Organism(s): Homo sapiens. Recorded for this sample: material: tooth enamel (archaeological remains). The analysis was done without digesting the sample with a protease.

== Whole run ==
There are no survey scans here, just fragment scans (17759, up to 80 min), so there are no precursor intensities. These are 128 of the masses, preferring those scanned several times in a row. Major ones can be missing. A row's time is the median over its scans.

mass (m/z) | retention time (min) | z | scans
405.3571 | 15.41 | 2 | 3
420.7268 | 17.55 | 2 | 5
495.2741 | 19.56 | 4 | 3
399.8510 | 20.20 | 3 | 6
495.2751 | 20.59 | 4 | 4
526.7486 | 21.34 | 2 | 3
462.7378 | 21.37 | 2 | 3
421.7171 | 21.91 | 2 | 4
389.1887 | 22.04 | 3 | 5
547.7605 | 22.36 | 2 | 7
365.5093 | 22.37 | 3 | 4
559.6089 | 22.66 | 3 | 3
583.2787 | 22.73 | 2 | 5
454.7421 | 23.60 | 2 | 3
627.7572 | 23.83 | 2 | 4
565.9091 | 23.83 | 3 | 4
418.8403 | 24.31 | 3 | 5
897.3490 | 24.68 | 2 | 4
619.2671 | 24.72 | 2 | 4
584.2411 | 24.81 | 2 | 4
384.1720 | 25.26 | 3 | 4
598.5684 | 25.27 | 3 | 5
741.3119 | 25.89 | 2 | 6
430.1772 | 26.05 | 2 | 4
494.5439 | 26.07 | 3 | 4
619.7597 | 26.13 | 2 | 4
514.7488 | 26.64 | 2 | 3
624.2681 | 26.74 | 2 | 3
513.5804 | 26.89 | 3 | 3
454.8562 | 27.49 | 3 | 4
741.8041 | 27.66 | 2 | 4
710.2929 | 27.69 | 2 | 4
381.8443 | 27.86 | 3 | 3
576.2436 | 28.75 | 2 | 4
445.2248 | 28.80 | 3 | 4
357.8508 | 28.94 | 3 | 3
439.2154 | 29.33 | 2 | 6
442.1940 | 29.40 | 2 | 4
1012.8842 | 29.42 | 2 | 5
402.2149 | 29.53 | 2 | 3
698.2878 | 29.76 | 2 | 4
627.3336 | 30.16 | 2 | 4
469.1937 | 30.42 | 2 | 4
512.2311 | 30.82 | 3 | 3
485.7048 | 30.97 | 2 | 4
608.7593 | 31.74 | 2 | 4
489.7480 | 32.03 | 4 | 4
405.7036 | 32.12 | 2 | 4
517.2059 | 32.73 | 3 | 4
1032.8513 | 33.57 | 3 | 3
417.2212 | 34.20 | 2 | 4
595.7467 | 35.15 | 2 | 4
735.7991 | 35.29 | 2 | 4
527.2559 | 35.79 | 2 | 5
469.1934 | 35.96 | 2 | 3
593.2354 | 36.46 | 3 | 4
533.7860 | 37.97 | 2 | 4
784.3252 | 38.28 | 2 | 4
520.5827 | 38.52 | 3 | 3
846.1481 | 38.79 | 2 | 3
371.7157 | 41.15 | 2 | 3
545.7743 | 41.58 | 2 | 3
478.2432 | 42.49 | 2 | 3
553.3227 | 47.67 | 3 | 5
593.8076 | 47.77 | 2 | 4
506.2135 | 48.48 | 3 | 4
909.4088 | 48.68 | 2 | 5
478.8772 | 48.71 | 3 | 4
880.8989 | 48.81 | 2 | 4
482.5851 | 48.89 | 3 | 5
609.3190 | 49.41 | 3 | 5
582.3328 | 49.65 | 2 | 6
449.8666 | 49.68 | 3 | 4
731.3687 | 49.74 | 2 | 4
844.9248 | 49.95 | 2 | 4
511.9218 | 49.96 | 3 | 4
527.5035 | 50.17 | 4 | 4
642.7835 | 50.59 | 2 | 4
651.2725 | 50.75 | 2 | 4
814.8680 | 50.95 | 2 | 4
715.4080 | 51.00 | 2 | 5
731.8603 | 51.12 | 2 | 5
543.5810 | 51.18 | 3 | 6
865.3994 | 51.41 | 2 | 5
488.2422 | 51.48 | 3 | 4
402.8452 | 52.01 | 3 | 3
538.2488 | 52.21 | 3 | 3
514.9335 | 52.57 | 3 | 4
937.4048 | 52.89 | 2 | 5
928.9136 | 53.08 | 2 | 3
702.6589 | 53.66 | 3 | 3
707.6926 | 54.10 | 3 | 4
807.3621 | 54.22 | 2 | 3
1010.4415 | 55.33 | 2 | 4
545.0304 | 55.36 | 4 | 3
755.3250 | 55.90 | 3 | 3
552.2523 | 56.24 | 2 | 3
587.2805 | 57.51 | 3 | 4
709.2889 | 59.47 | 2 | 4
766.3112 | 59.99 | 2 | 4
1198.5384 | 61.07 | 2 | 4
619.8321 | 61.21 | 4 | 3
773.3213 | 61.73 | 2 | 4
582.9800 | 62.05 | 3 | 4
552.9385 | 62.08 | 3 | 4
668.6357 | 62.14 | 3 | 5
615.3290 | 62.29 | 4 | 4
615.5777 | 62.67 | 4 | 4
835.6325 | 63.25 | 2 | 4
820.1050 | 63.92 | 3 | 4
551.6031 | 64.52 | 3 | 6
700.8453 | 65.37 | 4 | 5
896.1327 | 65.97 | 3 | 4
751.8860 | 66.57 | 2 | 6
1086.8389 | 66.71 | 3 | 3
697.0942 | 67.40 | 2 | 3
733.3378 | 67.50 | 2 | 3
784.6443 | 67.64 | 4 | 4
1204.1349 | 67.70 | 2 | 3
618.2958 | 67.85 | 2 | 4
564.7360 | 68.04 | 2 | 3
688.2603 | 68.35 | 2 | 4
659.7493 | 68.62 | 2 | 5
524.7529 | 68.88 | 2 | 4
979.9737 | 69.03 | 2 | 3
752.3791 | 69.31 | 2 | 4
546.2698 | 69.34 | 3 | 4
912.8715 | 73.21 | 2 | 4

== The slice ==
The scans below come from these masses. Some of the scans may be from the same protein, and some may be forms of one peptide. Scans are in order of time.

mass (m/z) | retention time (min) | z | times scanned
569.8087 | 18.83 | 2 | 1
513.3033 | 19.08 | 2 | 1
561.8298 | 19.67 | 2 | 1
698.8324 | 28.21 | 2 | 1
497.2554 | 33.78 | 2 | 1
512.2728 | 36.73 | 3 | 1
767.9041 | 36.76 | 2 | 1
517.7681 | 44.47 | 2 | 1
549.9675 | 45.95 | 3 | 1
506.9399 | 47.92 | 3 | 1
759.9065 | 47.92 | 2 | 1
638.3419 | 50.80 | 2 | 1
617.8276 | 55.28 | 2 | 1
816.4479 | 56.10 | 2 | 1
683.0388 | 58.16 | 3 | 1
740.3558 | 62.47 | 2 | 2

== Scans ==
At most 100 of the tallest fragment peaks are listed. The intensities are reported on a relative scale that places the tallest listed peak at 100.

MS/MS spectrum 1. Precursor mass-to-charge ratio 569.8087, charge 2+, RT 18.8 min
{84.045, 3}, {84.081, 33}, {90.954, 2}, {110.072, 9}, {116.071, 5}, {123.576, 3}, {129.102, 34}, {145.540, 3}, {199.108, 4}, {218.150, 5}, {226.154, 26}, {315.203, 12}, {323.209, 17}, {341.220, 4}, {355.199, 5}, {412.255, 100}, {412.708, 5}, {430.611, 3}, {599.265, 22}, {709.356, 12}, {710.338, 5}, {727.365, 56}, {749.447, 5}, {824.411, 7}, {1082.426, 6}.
Peptide call: KPKEEDPPKA - 0.90
Labelled peaks:
- immonium E-H2O, 84.045
- immonium K-NH3, 84.081
- y2, 218.150
- b2, 226.154
- y3, 315.203
- internal PPK, 323.209
- internal PKE, 355.199
- y4, 412.255
- b7++, 412.708
- internal PKEED, 599.265
- b6-H2O, 709.356
- b6-NH3, 710.338
- b6, 727.365
- b7, 824.411

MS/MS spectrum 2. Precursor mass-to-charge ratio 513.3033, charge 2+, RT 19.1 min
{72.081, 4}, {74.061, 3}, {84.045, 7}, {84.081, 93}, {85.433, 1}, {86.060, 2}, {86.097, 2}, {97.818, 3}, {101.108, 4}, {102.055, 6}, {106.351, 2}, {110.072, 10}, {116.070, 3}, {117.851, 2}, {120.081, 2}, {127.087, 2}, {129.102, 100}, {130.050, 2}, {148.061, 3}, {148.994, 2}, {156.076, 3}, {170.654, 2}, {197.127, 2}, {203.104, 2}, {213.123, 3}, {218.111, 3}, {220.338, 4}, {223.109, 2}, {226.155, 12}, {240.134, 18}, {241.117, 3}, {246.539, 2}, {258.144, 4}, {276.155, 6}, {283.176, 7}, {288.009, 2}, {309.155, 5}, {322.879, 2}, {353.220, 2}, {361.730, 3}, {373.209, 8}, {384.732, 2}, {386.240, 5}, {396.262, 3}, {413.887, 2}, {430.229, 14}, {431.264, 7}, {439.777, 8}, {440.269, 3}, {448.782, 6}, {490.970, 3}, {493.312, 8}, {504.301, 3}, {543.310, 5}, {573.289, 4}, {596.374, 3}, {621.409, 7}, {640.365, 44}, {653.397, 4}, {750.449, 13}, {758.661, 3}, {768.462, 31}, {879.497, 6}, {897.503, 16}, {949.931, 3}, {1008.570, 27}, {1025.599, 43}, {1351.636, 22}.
Peptide call: KEKPLGPKE - 0.99
Labelled peaks:
- immonium E-H2O, 84.045
- immonium K-NH3, 84.081
- immonium L/I, 86.097
- a1, 101.108
- immonium E, 102.055
- y1-H2O, 130.050
- y1, 148.061
- b2-H2O, 240.134
- b2-NH3, 241.117
- b2, 258.144
- y2, 276.155
- internal GPK, 283.176
- y3, 373.209
- y7++, 384.732
- b3, 386.240
- internal KPLG, 396.262
- y4, 430.229
- b8-NH3++, 431.264
- b8++, 439.777
- internal PLGPK, 493.312
- parent-H2O++, 504.301
- y5, 543.310
- b5, 596.374
- y6, 640.365
- b6, 653.397
- b7, 750.449
- y7, 768.462
- y8-H2O, 879.497
- y8, 897.503
- parent, 1025.599

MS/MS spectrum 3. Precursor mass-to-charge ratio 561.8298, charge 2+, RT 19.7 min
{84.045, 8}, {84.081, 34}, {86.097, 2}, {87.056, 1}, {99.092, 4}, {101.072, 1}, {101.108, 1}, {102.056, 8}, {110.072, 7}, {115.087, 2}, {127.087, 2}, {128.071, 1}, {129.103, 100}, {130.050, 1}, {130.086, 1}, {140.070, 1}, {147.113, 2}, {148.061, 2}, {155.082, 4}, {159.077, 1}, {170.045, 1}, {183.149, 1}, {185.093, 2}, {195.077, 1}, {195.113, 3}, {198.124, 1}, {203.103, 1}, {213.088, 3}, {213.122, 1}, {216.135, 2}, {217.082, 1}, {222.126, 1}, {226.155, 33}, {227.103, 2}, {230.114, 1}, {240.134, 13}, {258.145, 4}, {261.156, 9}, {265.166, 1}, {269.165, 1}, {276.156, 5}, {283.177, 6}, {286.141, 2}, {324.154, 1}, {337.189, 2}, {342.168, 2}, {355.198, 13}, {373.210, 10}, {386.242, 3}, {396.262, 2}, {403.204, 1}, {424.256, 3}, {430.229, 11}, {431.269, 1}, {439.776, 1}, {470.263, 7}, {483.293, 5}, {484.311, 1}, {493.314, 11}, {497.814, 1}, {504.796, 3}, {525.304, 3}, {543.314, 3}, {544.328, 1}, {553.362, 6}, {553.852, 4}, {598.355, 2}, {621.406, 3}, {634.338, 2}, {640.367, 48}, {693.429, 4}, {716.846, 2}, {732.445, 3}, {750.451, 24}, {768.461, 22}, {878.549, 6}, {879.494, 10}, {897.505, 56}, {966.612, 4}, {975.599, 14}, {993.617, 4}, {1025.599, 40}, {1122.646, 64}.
Compared with scan 2, this peptide measures about 97.05 Da heavier. Shared peaks include scan 2's y1, y2, y3, y4, y5, y6, y7 and y8. Moved by the same mass: that scan's b2 to 355.198 (b3 here), b3 to 483.293 (b4 here), b5 to 693.429 (b6 here), b6 to 750.451 (b7 here).
Peptide call: PKEKPLGPKE - 0.99
Labelled peaks:
- immonium E-H2O, 84.045
- immonium K-NH3, 84.081
- immonium L/I, 86.097
- immonium K, 101.108
- immonium E, 102.056
- internal GP-CO, 127.087
- y1-H2O, 130.050
- y1, 148.061
- internal GP, 155.082
- b2, 226.155
- y2-H2O, 258.145
- y2, 276.156
- internal GPK, 283.177
- b3-H2O, 337.189
- b3, 355.198
- y3, 373.210
- internal KEK, 386.242
- internal KPLG, 396.262
- b8++, 424.256
- y4, 430.229
- b4, 483.293
- internal PLGPK, 493.314
- y5-H2O, 525.304
- y5, 543.314
- y6, 640.367
- b6, 693.429
- b7-H2O, 732.445
- b7, 750.451
- y7, 768.461
- y8-H2O, 879.494
- y8, 897.505
- b9, 975.599
- y9, 1025.599
- parent, 1122.646

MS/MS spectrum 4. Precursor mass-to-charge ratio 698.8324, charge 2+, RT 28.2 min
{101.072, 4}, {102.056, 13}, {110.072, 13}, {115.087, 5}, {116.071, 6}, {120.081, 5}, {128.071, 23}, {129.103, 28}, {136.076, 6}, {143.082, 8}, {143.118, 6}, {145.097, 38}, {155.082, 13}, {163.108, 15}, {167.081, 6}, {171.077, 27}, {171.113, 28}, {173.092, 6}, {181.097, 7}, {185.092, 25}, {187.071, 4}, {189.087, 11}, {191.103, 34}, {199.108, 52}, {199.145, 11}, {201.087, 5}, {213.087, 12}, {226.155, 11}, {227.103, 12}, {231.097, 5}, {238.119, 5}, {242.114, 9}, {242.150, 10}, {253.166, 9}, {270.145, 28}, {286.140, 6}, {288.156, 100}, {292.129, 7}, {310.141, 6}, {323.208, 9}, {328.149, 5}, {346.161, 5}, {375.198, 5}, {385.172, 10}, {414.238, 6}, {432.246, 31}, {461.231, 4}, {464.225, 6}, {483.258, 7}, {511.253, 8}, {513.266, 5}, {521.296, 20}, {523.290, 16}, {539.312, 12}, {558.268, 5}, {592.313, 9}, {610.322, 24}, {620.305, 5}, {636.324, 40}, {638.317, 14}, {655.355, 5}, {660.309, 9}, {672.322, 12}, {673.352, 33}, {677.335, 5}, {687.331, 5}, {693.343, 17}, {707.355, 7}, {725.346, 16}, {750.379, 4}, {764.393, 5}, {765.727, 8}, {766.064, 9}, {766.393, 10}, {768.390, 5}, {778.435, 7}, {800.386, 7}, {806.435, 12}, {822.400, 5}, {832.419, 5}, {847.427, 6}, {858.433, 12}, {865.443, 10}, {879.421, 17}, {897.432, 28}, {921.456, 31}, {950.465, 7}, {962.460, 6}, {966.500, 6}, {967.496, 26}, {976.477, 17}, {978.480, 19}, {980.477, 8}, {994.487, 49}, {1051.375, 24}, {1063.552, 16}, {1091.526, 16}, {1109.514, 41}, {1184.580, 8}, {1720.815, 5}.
Peptide call: DPPKAESPGTEPTA - 0.99
Labelled peaks:
- immonium E, 102.056
- y2-H2O, 173.092
- a2, 185.092
- y2, 191.103
- b2, 213.087
- internal SPG, 242.114
- y3-H2O, 270.145
- y3, 288.156
- b3-H2O, 292.129
- b3, 310.141
- internal PPK, 323.208
- internal TEP, 328.149
- internal AESP, 385.172
- internal PKAES, 513.266
- internal PPKAE, 523.290
- a6, 610.322
- b6-H2O, 620.305
- b6, 638.317
- y7, 672.322
- b7, 725.346
- b8, 822.400
- b9, 879.421
- b10-H2O, 962.460
- b10, 980.477
- b11, 1109.514
- y12, 1184.580

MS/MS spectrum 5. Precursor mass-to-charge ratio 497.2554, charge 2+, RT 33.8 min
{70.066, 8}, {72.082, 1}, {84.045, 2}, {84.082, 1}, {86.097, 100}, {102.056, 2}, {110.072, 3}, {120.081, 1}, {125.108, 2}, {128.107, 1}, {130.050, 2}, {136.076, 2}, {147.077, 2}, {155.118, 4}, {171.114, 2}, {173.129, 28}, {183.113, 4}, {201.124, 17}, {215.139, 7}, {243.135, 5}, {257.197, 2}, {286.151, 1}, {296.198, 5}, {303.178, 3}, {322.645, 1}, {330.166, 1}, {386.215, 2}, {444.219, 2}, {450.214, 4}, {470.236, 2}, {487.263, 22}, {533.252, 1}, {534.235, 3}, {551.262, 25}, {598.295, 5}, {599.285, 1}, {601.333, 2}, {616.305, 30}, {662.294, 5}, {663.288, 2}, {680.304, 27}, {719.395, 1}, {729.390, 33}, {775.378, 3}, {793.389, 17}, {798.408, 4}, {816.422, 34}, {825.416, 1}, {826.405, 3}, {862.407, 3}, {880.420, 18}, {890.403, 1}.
Peptide call: LSLETM[+15.9949]RQ - 0.99
Labelled peaks:
- immonium E-H2O, 84.045
- immonium L/I, 86.097
- immonium E, 102.056
- y1-NH3, 130.050
- y1, 147.077
- a2, 173.129
- b2-H2O, 183.113
- b2, 201.124
- internal LE-CO, 215.139
- internal LE, 243.135
- y2-NH3, 286.151
- b3-H2O, 296.198
- y2, 303.178
- internal SLE, 330.166
- y3-CH4SO, 386.215
- y3, 450.214
- y4-CH4SO, 487.263
- y4-H2O, 533.252
- y4-NH3, 534.235
- y4, 551.262
- y5-CH4SO, 616.305
- y5-H2O, 662.294
- y5, 680.304
- y6-CH4SO, 729.390
- y6-H2O, 775.378
- y6, 793.389
- y7-CH4SO, 816.422
- y7-H2O, 862.407
- y7, 880.420

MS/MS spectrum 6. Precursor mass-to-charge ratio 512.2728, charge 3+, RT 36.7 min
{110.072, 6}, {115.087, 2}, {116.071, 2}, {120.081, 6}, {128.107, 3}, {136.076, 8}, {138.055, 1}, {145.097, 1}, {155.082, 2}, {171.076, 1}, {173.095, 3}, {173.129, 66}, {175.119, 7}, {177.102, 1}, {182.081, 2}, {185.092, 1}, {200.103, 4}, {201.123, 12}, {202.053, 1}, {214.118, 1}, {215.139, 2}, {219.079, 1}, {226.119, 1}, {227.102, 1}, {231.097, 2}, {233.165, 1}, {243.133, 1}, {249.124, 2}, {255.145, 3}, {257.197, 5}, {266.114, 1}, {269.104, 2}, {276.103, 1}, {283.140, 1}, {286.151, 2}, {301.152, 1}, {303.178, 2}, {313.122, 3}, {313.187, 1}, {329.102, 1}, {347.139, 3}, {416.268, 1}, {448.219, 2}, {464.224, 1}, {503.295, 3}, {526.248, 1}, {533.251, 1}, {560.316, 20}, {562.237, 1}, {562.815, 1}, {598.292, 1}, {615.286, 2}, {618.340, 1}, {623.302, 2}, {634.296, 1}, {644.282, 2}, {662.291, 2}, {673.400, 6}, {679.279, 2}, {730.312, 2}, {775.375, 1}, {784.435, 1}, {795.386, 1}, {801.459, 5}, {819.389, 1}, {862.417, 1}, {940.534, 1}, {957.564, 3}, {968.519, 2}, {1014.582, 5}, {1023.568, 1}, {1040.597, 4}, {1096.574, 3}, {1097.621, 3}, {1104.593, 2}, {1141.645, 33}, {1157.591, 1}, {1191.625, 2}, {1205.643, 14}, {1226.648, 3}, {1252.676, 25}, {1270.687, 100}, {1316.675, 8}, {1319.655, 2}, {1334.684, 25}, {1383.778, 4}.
Peptide call: SLETM[+15.9949]RQLGSLQR - 0.99
Labelled peaks:
- a2, 173.129
- y1, 175.119
- b2, 201.123
- y2-NH3, 286.151
- y2, 303.178
- y4, 503.295
- internal TM[+15.9949]RQ, 533.251
- y5, 560.316
- y6, 673.400
- y7-NH3, 784.435
- y7, 801.459
- b7, 862.417
- y8-NH3, 940.534
- y8, 957.564
- b9-CH4SO, 968.519
- y9-CH4SO, 1040.597
- y9, 1104.593
- y10-CH4SO, 1141.645
- y10, 1205.643
- y11-CH4SO, 1270.687
- y11-H2O, 1316.675
- y11, 1334.684
- y12-CH4SO, 1383.778

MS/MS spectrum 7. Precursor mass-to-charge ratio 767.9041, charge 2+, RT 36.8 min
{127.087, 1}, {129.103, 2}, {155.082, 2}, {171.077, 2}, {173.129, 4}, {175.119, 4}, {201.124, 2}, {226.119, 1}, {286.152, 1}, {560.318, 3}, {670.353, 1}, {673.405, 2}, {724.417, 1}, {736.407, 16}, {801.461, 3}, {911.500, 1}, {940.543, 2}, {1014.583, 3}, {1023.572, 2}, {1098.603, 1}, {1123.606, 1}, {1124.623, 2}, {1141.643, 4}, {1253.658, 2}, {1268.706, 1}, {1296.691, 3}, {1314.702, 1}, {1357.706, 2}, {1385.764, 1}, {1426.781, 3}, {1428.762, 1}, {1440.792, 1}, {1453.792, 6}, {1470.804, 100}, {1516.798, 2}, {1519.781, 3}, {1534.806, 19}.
The same neutral mass as scan 6, at another charge and at about the same time. Recurring here: scan 6's b2, y1, y5, y6 and y7.
Peptide call: SLETM[+15.9949]RQLGSLQR - 0.90
Labelled peaks:
- a2, 173.129
- y1, 175.119
- b2, 201.124
- y2-NH3, 286.152
- y5, 560.318
- b6-CH4SO, 670.353
- y6, 673.405
- y7, 801.461
- b8-CH4SO, 911.500
- y8-NH3, 940.543
- y10-CH4SO, 1141.643
- b12-CH4SO, 1296.691
- parent, 1534.806

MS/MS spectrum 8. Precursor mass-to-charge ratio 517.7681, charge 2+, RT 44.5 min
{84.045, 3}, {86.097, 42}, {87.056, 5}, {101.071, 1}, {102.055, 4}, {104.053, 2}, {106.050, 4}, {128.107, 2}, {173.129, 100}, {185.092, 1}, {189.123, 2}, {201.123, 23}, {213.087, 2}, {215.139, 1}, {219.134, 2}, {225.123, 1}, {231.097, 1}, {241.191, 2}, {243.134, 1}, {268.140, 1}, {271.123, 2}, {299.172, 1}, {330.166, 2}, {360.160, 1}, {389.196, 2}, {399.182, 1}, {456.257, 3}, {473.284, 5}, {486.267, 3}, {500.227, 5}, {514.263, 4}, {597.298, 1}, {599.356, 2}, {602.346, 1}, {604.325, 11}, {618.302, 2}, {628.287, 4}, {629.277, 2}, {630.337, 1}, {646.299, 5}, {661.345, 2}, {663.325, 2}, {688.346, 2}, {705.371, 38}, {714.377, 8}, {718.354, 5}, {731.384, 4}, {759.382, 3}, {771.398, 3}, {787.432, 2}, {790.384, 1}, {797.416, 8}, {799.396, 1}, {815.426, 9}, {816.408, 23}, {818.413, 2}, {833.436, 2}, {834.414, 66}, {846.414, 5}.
Compared with scan 6, this peptide measures about 500.27 Da lighter. Shared peaks include that scan's b2. Shifted by that mass: scan 6's y9 to 604.325 (y5 here), y10 to 705.371 (y6 here), y11 to 834.414 (y7 here).
Peptide call: SLETMRQLG - 0.99
Labelled peaks:
- immonium E-H2O, 84.045
- immonium L/I, 86.097
- immonium Q, 101.071
- immonium E, 102.055
- immonium M, 104.053
- a2, 173.129
- y2, 189.123
- b2, 201.123
- internal ET-H2O, 213.087
- internal LE-CO, 215.139
- internal LE-H2O, 225.123
- internal ET, 231.097
- internal LE, 243.134
- y3-H2O, 299.172
- b3, 330.166
- internal TMR, 389.196
- y4-NH3, 456.257
- y4, 473.284
- y5, 604.325
- y6-NH3, 688.346
- y6, 705.371
- b6, 718.354
- y7-H2O, 816.408
- a7, 818.413
- y7, 834.414
- b7, 846.414

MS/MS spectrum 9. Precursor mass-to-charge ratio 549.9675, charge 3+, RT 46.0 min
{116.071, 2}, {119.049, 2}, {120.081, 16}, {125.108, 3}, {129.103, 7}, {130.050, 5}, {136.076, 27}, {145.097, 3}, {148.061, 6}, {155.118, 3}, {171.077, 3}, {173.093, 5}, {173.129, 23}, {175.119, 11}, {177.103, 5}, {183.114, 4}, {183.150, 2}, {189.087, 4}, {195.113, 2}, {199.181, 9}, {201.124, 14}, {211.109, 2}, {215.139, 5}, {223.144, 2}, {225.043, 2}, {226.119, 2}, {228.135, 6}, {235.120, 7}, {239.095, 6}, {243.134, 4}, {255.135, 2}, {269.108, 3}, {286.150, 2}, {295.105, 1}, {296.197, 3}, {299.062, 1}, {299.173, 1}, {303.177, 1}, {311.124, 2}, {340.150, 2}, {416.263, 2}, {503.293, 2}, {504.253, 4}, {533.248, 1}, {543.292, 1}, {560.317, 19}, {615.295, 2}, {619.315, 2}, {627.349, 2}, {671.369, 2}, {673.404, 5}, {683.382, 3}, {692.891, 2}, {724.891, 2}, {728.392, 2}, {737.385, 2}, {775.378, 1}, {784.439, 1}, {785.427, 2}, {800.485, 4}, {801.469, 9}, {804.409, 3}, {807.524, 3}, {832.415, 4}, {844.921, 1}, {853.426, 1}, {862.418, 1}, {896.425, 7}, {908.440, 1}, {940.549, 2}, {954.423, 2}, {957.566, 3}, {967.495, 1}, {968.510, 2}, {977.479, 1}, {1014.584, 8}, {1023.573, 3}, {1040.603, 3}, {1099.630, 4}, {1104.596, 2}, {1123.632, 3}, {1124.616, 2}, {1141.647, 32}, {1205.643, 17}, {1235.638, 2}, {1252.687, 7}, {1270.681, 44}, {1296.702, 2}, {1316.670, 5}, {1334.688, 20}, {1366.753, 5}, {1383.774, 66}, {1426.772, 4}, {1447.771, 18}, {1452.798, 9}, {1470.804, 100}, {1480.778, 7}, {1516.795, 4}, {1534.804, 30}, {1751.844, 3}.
Against scan 6, the neutral mass is about 113.08 Da heavier. The peaks in common include scan 6's y2, y4, y5, y6, y8, y9, y10 and y11.
Peptide call: LSLETM[+15.9949]RQLGSLQR - 0.99
Labelled peaks:
- a2, 173.129
- y1, 175.119
- b2-H2O, 183.114
- b2, 201.124
- y2-NH3, 286.150
- b3-H2O, 296.197
- internal QLG, 299.173
- y2, 303.177
- y3, 416.263
- y4, 503.293
- internal TM[+15.9949]RQ, 533.248
- y5-NH3, 543.292
- y5, 560.317
- y6, 673.404
- b13-H2O++, 728.392
- b13++, 737.385
- y7-NH3, 784.439
- y8, 957.566
- y9-CH4SO, 1040.603
- y9, 1104.596
- y10-CH4SO, 1141.647
- y10, 1205.643
- y11-CH4SO, 1270.681
- y11-H2O, 1316.670
- y11, 1334.688
- y12-CH4SO, 1383.774
- y12, 1447.771
- y13-CH4SO, 1470.804
- y13-H2O, 1516.795
- y13, 1534.804

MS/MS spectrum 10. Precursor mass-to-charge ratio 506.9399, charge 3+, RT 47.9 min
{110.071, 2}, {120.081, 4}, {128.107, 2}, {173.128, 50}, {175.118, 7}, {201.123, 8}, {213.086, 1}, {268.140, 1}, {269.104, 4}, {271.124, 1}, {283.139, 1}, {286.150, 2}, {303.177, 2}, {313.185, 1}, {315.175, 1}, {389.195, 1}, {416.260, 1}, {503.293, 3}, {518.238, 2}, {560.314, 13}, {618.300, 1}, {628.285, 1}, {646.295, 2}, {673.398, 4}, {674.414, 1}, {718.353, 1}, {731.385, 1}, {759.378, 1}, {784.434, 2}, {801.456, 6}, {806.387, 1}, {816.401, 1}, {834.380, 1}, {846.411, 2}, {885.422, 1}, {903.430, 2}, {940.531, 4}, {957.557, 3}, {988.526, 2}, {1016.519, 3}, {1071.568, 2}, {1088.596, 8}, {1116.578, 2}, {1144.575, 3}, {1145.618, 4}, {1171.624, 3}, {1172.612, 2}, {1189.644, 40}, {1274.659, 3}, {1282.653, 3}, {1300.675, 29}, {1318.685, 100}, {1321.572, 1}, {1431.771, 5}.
Relative to scan 7, the neutral mass is about 16.00 Da lighter. Recurring here: that scan's b2, y1, y5, y6 and y7.
Peptide call: SLETMRQLGSLQR - 0.99
Labelled peaks:
- a2, 173.128
- y1, 175.118
- b2, 201.123
- y2-NH3, 286.150
- y2, 303.177
- internal TMR, 389.195
- y3, 416.260
- y4, 503.293
- internal ETMR, 518.238
- y5, 560.314
- y6, 673.398
- b6, 718.353
- y7-NH3, 784.434
- y7, 801.456
- b7, 846.411
- y8-NH3, 940.531
- y8, 957.557
- a9, 988.526
- b9, 1016.519
- y9-NH3, 1071.568
- y9, 1088.596
- y10-H2O, 1171.624
- y10-NH3, 1172.612
- y10, 1189.644
- y11-H2O, 1300.675
- y11, 1318.685
- y12, 1431.771

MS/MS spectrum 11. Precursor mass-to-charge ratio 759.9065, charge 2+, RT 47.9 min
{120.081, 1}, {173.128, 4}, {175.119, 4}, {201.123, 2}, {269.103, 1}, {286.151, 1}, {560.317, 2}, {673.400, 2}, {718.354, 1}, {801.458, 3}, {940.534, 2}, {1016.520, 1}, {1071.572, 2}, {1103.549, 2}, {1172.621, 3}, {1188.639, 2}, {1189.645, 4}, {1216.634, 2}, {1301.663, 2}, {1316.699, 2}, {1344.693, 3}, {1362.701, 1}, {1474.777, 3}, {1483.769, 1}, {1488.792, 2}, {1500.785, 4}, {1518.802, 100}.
The same neutral mass as scan 10, in a different charge state and at about the same time. The peaks in common include scan 10's b2, b6, b9, y1, y5, y6, y7 and y10.
Peptide call: SLETMRQLGSLQR - 0.99
Labelled peaks:
- a2, 173.128
- y1, 175.119
- b2, 201.123
- y2-NH3, 286.151
- y5, 560.317
- y6, 673.400
- b6, 718.354
- y7, 801.458
- y8-NH3, 940.534
- b9, 1016.520
- y9-NH3, 1071.572
- b10, 1103.549
- y10-NH3, 1172.621
- a11, 1188.639
- y10, 1189.645
- b11, 1216.634
- y11-NH3, 1301.663
- a12, 1316.699
- b12, 1344.693
- parent, 1518.802

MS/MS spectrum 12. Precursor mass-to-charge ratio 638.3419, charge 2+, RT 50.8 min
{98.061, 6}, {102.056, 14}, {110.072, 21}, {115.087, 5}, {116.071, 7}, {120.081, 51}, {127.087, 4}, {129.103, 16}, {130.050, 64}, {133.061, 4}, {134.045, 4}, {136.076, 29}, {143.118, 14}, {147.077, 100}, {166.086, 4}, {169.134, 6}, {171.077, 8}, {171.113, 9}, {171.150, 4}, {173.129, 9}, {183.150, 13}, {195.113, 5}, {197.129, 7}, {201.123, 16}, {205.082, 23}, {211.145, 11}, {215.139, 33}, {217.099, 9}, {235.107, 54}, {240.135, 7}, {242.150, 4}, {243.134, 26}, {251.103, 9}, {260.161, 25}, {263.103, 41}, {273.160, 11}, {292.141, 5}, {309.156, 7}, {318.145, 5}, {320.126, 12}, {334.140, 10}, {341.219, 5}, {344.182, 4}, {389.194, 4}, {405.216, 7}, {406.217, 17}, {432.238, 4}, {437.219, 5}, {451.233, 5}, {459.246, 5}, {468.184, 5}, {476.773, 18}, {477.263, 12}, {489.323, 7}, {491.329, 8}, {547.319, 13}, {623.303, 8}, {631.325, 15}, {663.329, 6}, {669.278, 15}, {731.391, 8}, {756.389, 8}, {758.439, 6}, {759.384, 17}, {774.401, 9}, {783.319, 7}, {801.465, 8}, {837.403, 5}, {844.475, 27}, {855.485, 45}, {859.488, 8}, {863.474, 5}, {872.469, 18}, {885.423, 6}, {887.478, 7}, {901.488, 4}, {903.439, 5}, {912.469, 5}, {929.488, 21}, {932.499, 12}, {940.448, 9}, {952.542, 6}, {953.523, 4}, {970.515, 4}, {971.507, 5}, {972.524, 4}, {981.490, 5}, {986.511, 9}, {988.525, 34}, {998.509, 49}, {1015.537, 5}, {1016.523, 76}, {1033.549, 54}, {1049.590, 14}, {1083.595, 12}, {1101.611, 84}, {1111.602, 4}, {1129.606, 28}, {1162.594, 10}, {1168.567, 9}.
Peptide call: LETMRQLGSLQ - 0.99
Labelled peaks:
- immonium E, 102.056
- y1-NH3, 130.050
- y1, 147.077
- a2, 215.139
- y2-H2O, 242.150
- b2, 243.134
- y2, 260.161
- b3, 344.182
- b5, 631.325
- a6, 731.391
- b6, 759.384
- y7, 801.465
- a7, 844.475
- b7, 872.469
- a8, 901.488
- b8-NH3, 912.469
- b8, 929.488
- y8, 932.499
- a9, 988.525
- b9-H2O, 998.509
- y9-H2O, 1015.537
- b9, 1016.523
- y9, 1033.549
- a10, 1101.611
- b10-H2O, 1111.602
- b10, 1129.606
- y10, 1162.594

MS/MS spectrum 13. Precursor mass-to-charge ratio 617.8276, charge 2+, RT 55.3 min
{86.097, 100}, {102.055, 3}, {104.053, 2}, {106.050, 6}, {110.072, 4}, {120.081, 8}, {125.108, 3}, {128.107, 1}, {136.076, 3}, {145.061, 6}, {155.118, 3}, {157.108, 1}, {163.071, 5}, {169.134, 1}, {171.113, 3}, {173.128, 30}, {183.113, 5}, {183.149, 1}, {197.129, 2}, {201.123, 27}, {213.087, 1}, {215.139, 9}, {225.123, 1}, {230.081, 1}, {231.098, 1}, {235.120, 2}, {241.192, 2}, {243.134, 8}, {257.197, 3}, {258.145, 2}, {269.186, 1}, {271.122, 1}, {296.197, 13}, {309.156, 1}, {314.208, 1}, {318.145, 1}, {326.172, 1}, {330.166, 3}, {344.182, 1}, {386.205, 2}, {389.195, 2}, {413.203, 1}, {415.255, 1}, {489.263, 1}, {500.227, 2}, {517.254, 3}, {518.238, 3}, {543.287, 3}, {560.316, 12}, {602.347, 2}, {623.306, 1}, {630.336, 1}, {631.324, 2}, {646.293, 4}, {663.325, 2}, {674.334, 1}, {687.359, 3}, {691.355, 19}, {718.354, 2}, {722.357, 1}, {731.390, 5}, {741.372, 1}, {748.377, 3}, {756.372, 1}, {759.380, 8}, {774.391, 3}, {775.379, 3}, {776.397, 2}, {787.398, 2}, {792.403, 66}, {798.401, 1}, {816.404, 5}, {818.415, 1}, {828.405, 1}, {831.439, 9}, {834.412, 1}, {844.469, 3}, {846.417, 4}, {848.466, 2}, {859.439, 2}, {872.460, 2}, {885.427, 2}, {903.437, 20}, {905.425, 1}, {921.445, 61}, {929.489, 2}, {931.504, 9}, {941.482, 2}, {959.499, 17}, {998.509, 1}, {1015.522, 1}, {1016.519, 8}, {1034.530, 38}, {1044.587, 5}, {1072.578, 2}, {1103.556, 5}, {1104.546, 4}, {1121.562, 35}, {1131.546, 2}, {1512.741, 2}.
Against scan 5, this peptide measures about 241.14 Da heavier. The peaks in common include scan 5's b2. Moved by the same mass: scan 5's y3 to 691.355 (y6 here), y4 to 792.403 (y7 here), y5 to 921.445 (y8 here), y6 to 1034.530 (y9 here), y7 to 1121.562 (y10 here).
Peptide call: LSLETMRQLGS - 0.99
Labelled peaks:
- immonium L/I, 86.097
- immonium E, 102.055
- immonium M, 104.053
- y1, 106.050
- y2-H2O, 145.061
- y2, 163.071
- internal LG, 171.113
- a2, 173.128
- b2-H2O, 183.113
- b2, 201.123
- internal ET-H2O, 213.087
- internal LE-CO, 215.139
- internal LE-H2O, 225.123
- internal ET, 231.098
- internal LE, 243.134
- y3-H2O, 258.145
- b3-H2O, 296.197
- b3, 314.208
- internal LET-H2O, 326.172
- internal SLE, 330.166
- internal LET, 344.182
- y4-H2O, 386.205
- internal TMR, 389.195
- internal TMRQ, 517.254
- internal ETMR, 518.238
- y5-NH3, 543.287
- y5, 560.316
- y6-NH3, 674.334
- y6, 691.355
- y7-H2O, 774.391
- y7-NH3, 775.379
- y7, 792.403
- b7, 831.439
- y8-H2O, 903.437
- y8, 921.445
- a8, 931.504
- b8-H2O, 941.482
- b8, 959.499
- y9-H2O, 1016.519
- y9, 1034.530
- a9, 1044.587
- b9, 1072.578
- y10-H2O, 1103.556
- y10-NH3, 1104.546
- y10, 1121.562

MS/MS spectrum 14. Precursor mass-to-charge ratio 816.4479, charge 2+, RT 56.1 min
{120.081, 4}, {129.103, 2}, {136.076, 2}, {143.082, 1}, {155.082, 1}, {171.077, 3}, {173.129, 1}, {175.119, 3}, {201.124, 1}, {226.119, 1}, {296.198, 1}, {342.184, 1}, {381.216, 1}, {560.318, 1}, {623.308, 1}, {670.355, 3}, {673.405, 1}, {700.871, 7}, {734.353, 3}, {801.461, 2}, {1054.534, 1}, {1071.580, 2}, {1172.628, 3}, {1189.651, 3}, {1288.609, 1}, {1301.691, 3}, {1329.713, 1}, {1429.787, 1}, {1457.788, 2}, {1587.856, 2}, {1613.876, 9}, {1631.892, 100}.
Against scan 9, the neutral mass is about 16.00 Da lighter. Shared peaks include that scan's b2, y1, y5 and y6. Shifted by that mass: scan 9's y10 to 1189.651.
Peptide call: LSLETMRQLGSLQR - 0.90
Labelled peaks:
- a2, 173.129
- y1, 175.119
- b2, 201.124
- b3-H2O, 296.198
- y5, 560.318
- y6, 673.405
- y7, 801.461
- y9-NH3, 1071.580
- y10-NH3, 1172.628
- y10, 1189.651
- b12, 1329.713
- a13, 1429.787
- b13, 1457.788
- parent, 1631.892

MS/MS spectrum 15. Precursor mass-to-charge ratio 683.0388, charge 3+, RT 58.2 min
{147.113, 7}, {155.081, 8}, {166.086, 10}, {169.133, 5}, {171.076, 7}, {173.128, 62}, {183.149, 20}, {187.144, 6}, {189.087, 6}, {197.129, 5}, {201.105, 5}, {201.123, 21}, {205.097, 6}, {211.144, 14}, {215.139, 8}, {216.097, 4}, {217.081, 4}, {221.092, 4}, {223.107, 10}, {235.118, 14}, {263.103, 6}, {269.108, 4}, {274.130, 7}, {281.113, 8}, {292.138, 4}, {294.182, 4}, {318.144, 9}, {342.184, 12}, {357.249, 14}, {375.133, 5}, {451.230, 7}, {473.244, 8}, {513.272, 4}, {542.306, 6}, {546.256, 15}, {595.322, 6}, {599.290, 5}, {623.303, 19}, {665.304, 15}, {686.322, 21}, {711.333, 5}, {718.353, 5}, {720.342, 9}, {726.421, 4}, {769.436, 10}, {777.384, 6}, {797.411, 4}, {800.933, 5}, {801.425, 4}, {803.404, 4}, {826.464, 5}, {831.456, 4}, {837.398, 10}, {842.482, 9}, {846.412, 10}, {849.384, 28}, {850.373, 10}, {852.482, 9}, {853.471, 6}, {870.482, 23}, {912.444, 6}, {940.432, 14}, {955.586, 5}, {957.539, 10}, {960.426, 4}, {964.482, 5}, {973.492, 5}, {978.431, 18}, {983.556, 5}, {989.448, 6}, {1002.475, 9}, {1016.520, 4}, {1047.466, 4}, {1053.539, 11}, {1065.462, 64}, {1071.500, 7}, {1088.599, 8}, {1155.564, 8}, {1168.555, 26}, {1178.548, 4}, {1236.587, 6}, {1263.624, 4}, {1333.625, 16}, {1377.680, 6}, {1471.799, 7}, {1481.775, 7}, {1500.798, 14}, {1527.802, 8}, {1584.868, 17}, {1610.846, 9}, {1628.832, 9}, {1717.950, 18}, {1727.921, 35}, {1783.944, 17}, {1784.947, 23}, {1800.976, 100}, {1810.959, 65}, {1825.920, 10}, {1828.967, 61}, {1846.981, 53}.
Relative to scan 11, this peptide measures about 528.30 Da heavier. The peaks in common include that scan's b2, b6 and b9. Moved by the same mass: scan 11's y5 to 1088.599 (y10 here), y10 to 1717.950 (y15 here).
Peptide call: SLETMRQLGSLQRLNTLS - 0.98
Labelled peaks:
- a2, 173.128
- b2, 201.123
- b6, 718.353
- b7, 846.412
- b9, 1016.520
- y10, 1088.599
- b13, 1500.798
- y15, 1717.950
- b15, 1727.921
- a16, 1800.976
- b16-H2O, 1810.959
- b16, 1828.967
- y16, 1846.981

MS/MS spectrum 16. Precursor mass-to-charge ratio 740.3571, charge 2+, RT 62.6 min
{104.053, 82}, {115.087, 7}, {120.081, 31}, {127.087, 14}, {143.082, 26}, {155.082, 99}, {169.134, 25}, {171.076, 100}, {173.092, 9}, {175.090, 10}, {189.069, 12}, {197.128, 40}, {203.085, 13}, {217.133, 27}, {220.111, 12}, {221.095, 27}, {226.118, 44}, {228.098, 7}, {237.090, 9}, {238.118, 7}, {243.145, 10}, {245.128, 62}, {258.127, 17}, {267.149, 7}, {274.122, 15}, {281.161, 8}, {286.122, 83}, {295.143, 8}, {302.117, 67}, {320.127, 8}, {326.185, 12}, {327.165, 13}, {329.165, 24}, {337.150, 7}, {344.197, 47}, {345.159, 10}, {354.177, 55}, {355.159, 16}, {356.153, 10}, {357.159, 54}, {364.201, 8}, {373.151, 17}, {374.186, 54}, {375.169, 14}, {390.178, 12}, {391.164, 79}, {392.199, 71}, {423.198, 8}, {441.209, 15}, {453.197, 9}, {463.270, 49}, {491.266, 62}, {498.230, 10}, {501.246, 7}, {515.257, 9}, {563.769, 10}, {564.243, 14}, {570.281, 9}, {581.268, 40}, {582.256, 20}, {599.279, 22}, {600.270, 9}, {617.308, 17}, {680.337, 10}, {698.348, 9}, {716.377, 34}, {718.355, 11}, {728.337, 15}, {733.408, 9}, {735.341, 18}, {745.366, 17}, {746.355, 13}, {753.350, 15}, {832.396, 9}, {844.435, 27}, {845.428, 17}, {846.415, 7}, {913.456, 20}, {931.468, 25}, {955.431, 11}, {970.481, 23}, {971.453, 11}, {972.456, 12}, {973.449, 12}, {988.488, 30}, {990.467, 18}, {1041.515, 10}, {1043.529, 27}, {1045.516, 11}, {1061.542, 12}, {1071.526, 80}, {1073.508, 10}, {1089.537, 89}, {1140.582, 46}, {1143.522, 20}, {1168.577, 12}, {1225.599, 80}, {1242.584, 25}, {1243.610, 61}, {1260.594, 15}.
Peptide call: VPFFPQQSGTPGM[+15.9949]A - 0.85
Labelled peaks:
- immonium M, 104.053
- immonium F, 120.081
- a2, 169.134
- y2-CH4SO, 173.092
- b2, 197.128
- y2, 237.090
- internal PGM[+15.9949], 302.117
- b3-H2O, 326.185
- y4-CH4SO, 327.165
- b3, 344.197
- internal PQQ, 354.177
- y4-H2O, 373.151
- y4, 391.164
- internal PFF, 392.199
- internal PQQS, 441.209
- a4, 463.270
- b4, 491.266
- internal PQQSG, 498.230
- internal FPQQ, 501.246
- internal PQQSGT, 599.279
- internal PFFPQ, 617.308
- b6, 716.377
- internal PFFPQQ, 745.366
- b7, 844.435
- b8-H2O, 913.456
- b8, 931.468
- b9-H2O, 970.481
- b9-NH3, 971.453
- b9-NH3 M+1, 972.456
- b9, 988.488
- a10, 1061.542
- b10-H2O, 1071.526
- b10, 1089.537
- b11-H2O, 1168.577
- b12-H2O, 1225.599
- b12, 1243.610

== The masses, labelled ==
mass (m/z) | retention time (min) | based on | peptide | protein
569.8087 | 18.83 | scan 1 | KPKEEDPPKA | ENAM
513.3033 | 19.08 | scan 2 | KEKPLGPKE | ENAM
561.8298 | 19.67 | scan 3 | PKEKPLGPKE | ENAM
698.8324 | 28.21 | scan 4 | DPPKAESPGTEPTA | ENAM
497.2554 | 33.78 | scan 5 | LSLETM[+15.9949]RQ | AMBN
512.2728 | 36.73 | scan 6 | SLETM[+15.9949]RQLGSLQR | AMBN
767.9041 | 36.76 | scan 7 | SLETM[+15.9949]RQLGSLQR | AMBN
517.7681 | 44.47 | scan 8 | SLETMRQLG | AMBN
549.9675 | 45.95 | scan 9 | LSLETM[+15.9949]RQLGSLQR | AMBN
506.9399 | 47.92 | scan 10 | SLETMRQLGSLQR | AMBN
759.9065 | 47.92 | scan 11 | SLETMRQLGSLQR | AMBN
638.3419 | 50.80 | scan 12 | LETMRQLGSLQ | AMBN
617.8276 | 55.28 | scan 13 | LSLETMRQLGS | AMBN
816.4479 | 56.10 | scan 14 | LSLETMRQLGSLQR | AMBN
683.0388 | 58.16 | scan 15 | SLETMRQLGSLQRLNTLS | AMBN
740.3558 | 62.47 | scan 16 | VPFFPQQSGTPGM[+15.9949]A | AMBN

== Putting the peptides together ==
- Scans 1, 2, 3 and 4: 4 peptides of Enamelin (ENAM, Q9NRM1). These scans cover residues 226-244 and 436-445 of its 1142 residues.
- Scans 5, 6, 7, 8, 9, 10, 11, 12, 13, 14, 15 and 16: 8 peptides of Ameloblastin (AMBN, Q9NP70). These scans cover residues 27-40 and 42-60 of its 447 residues.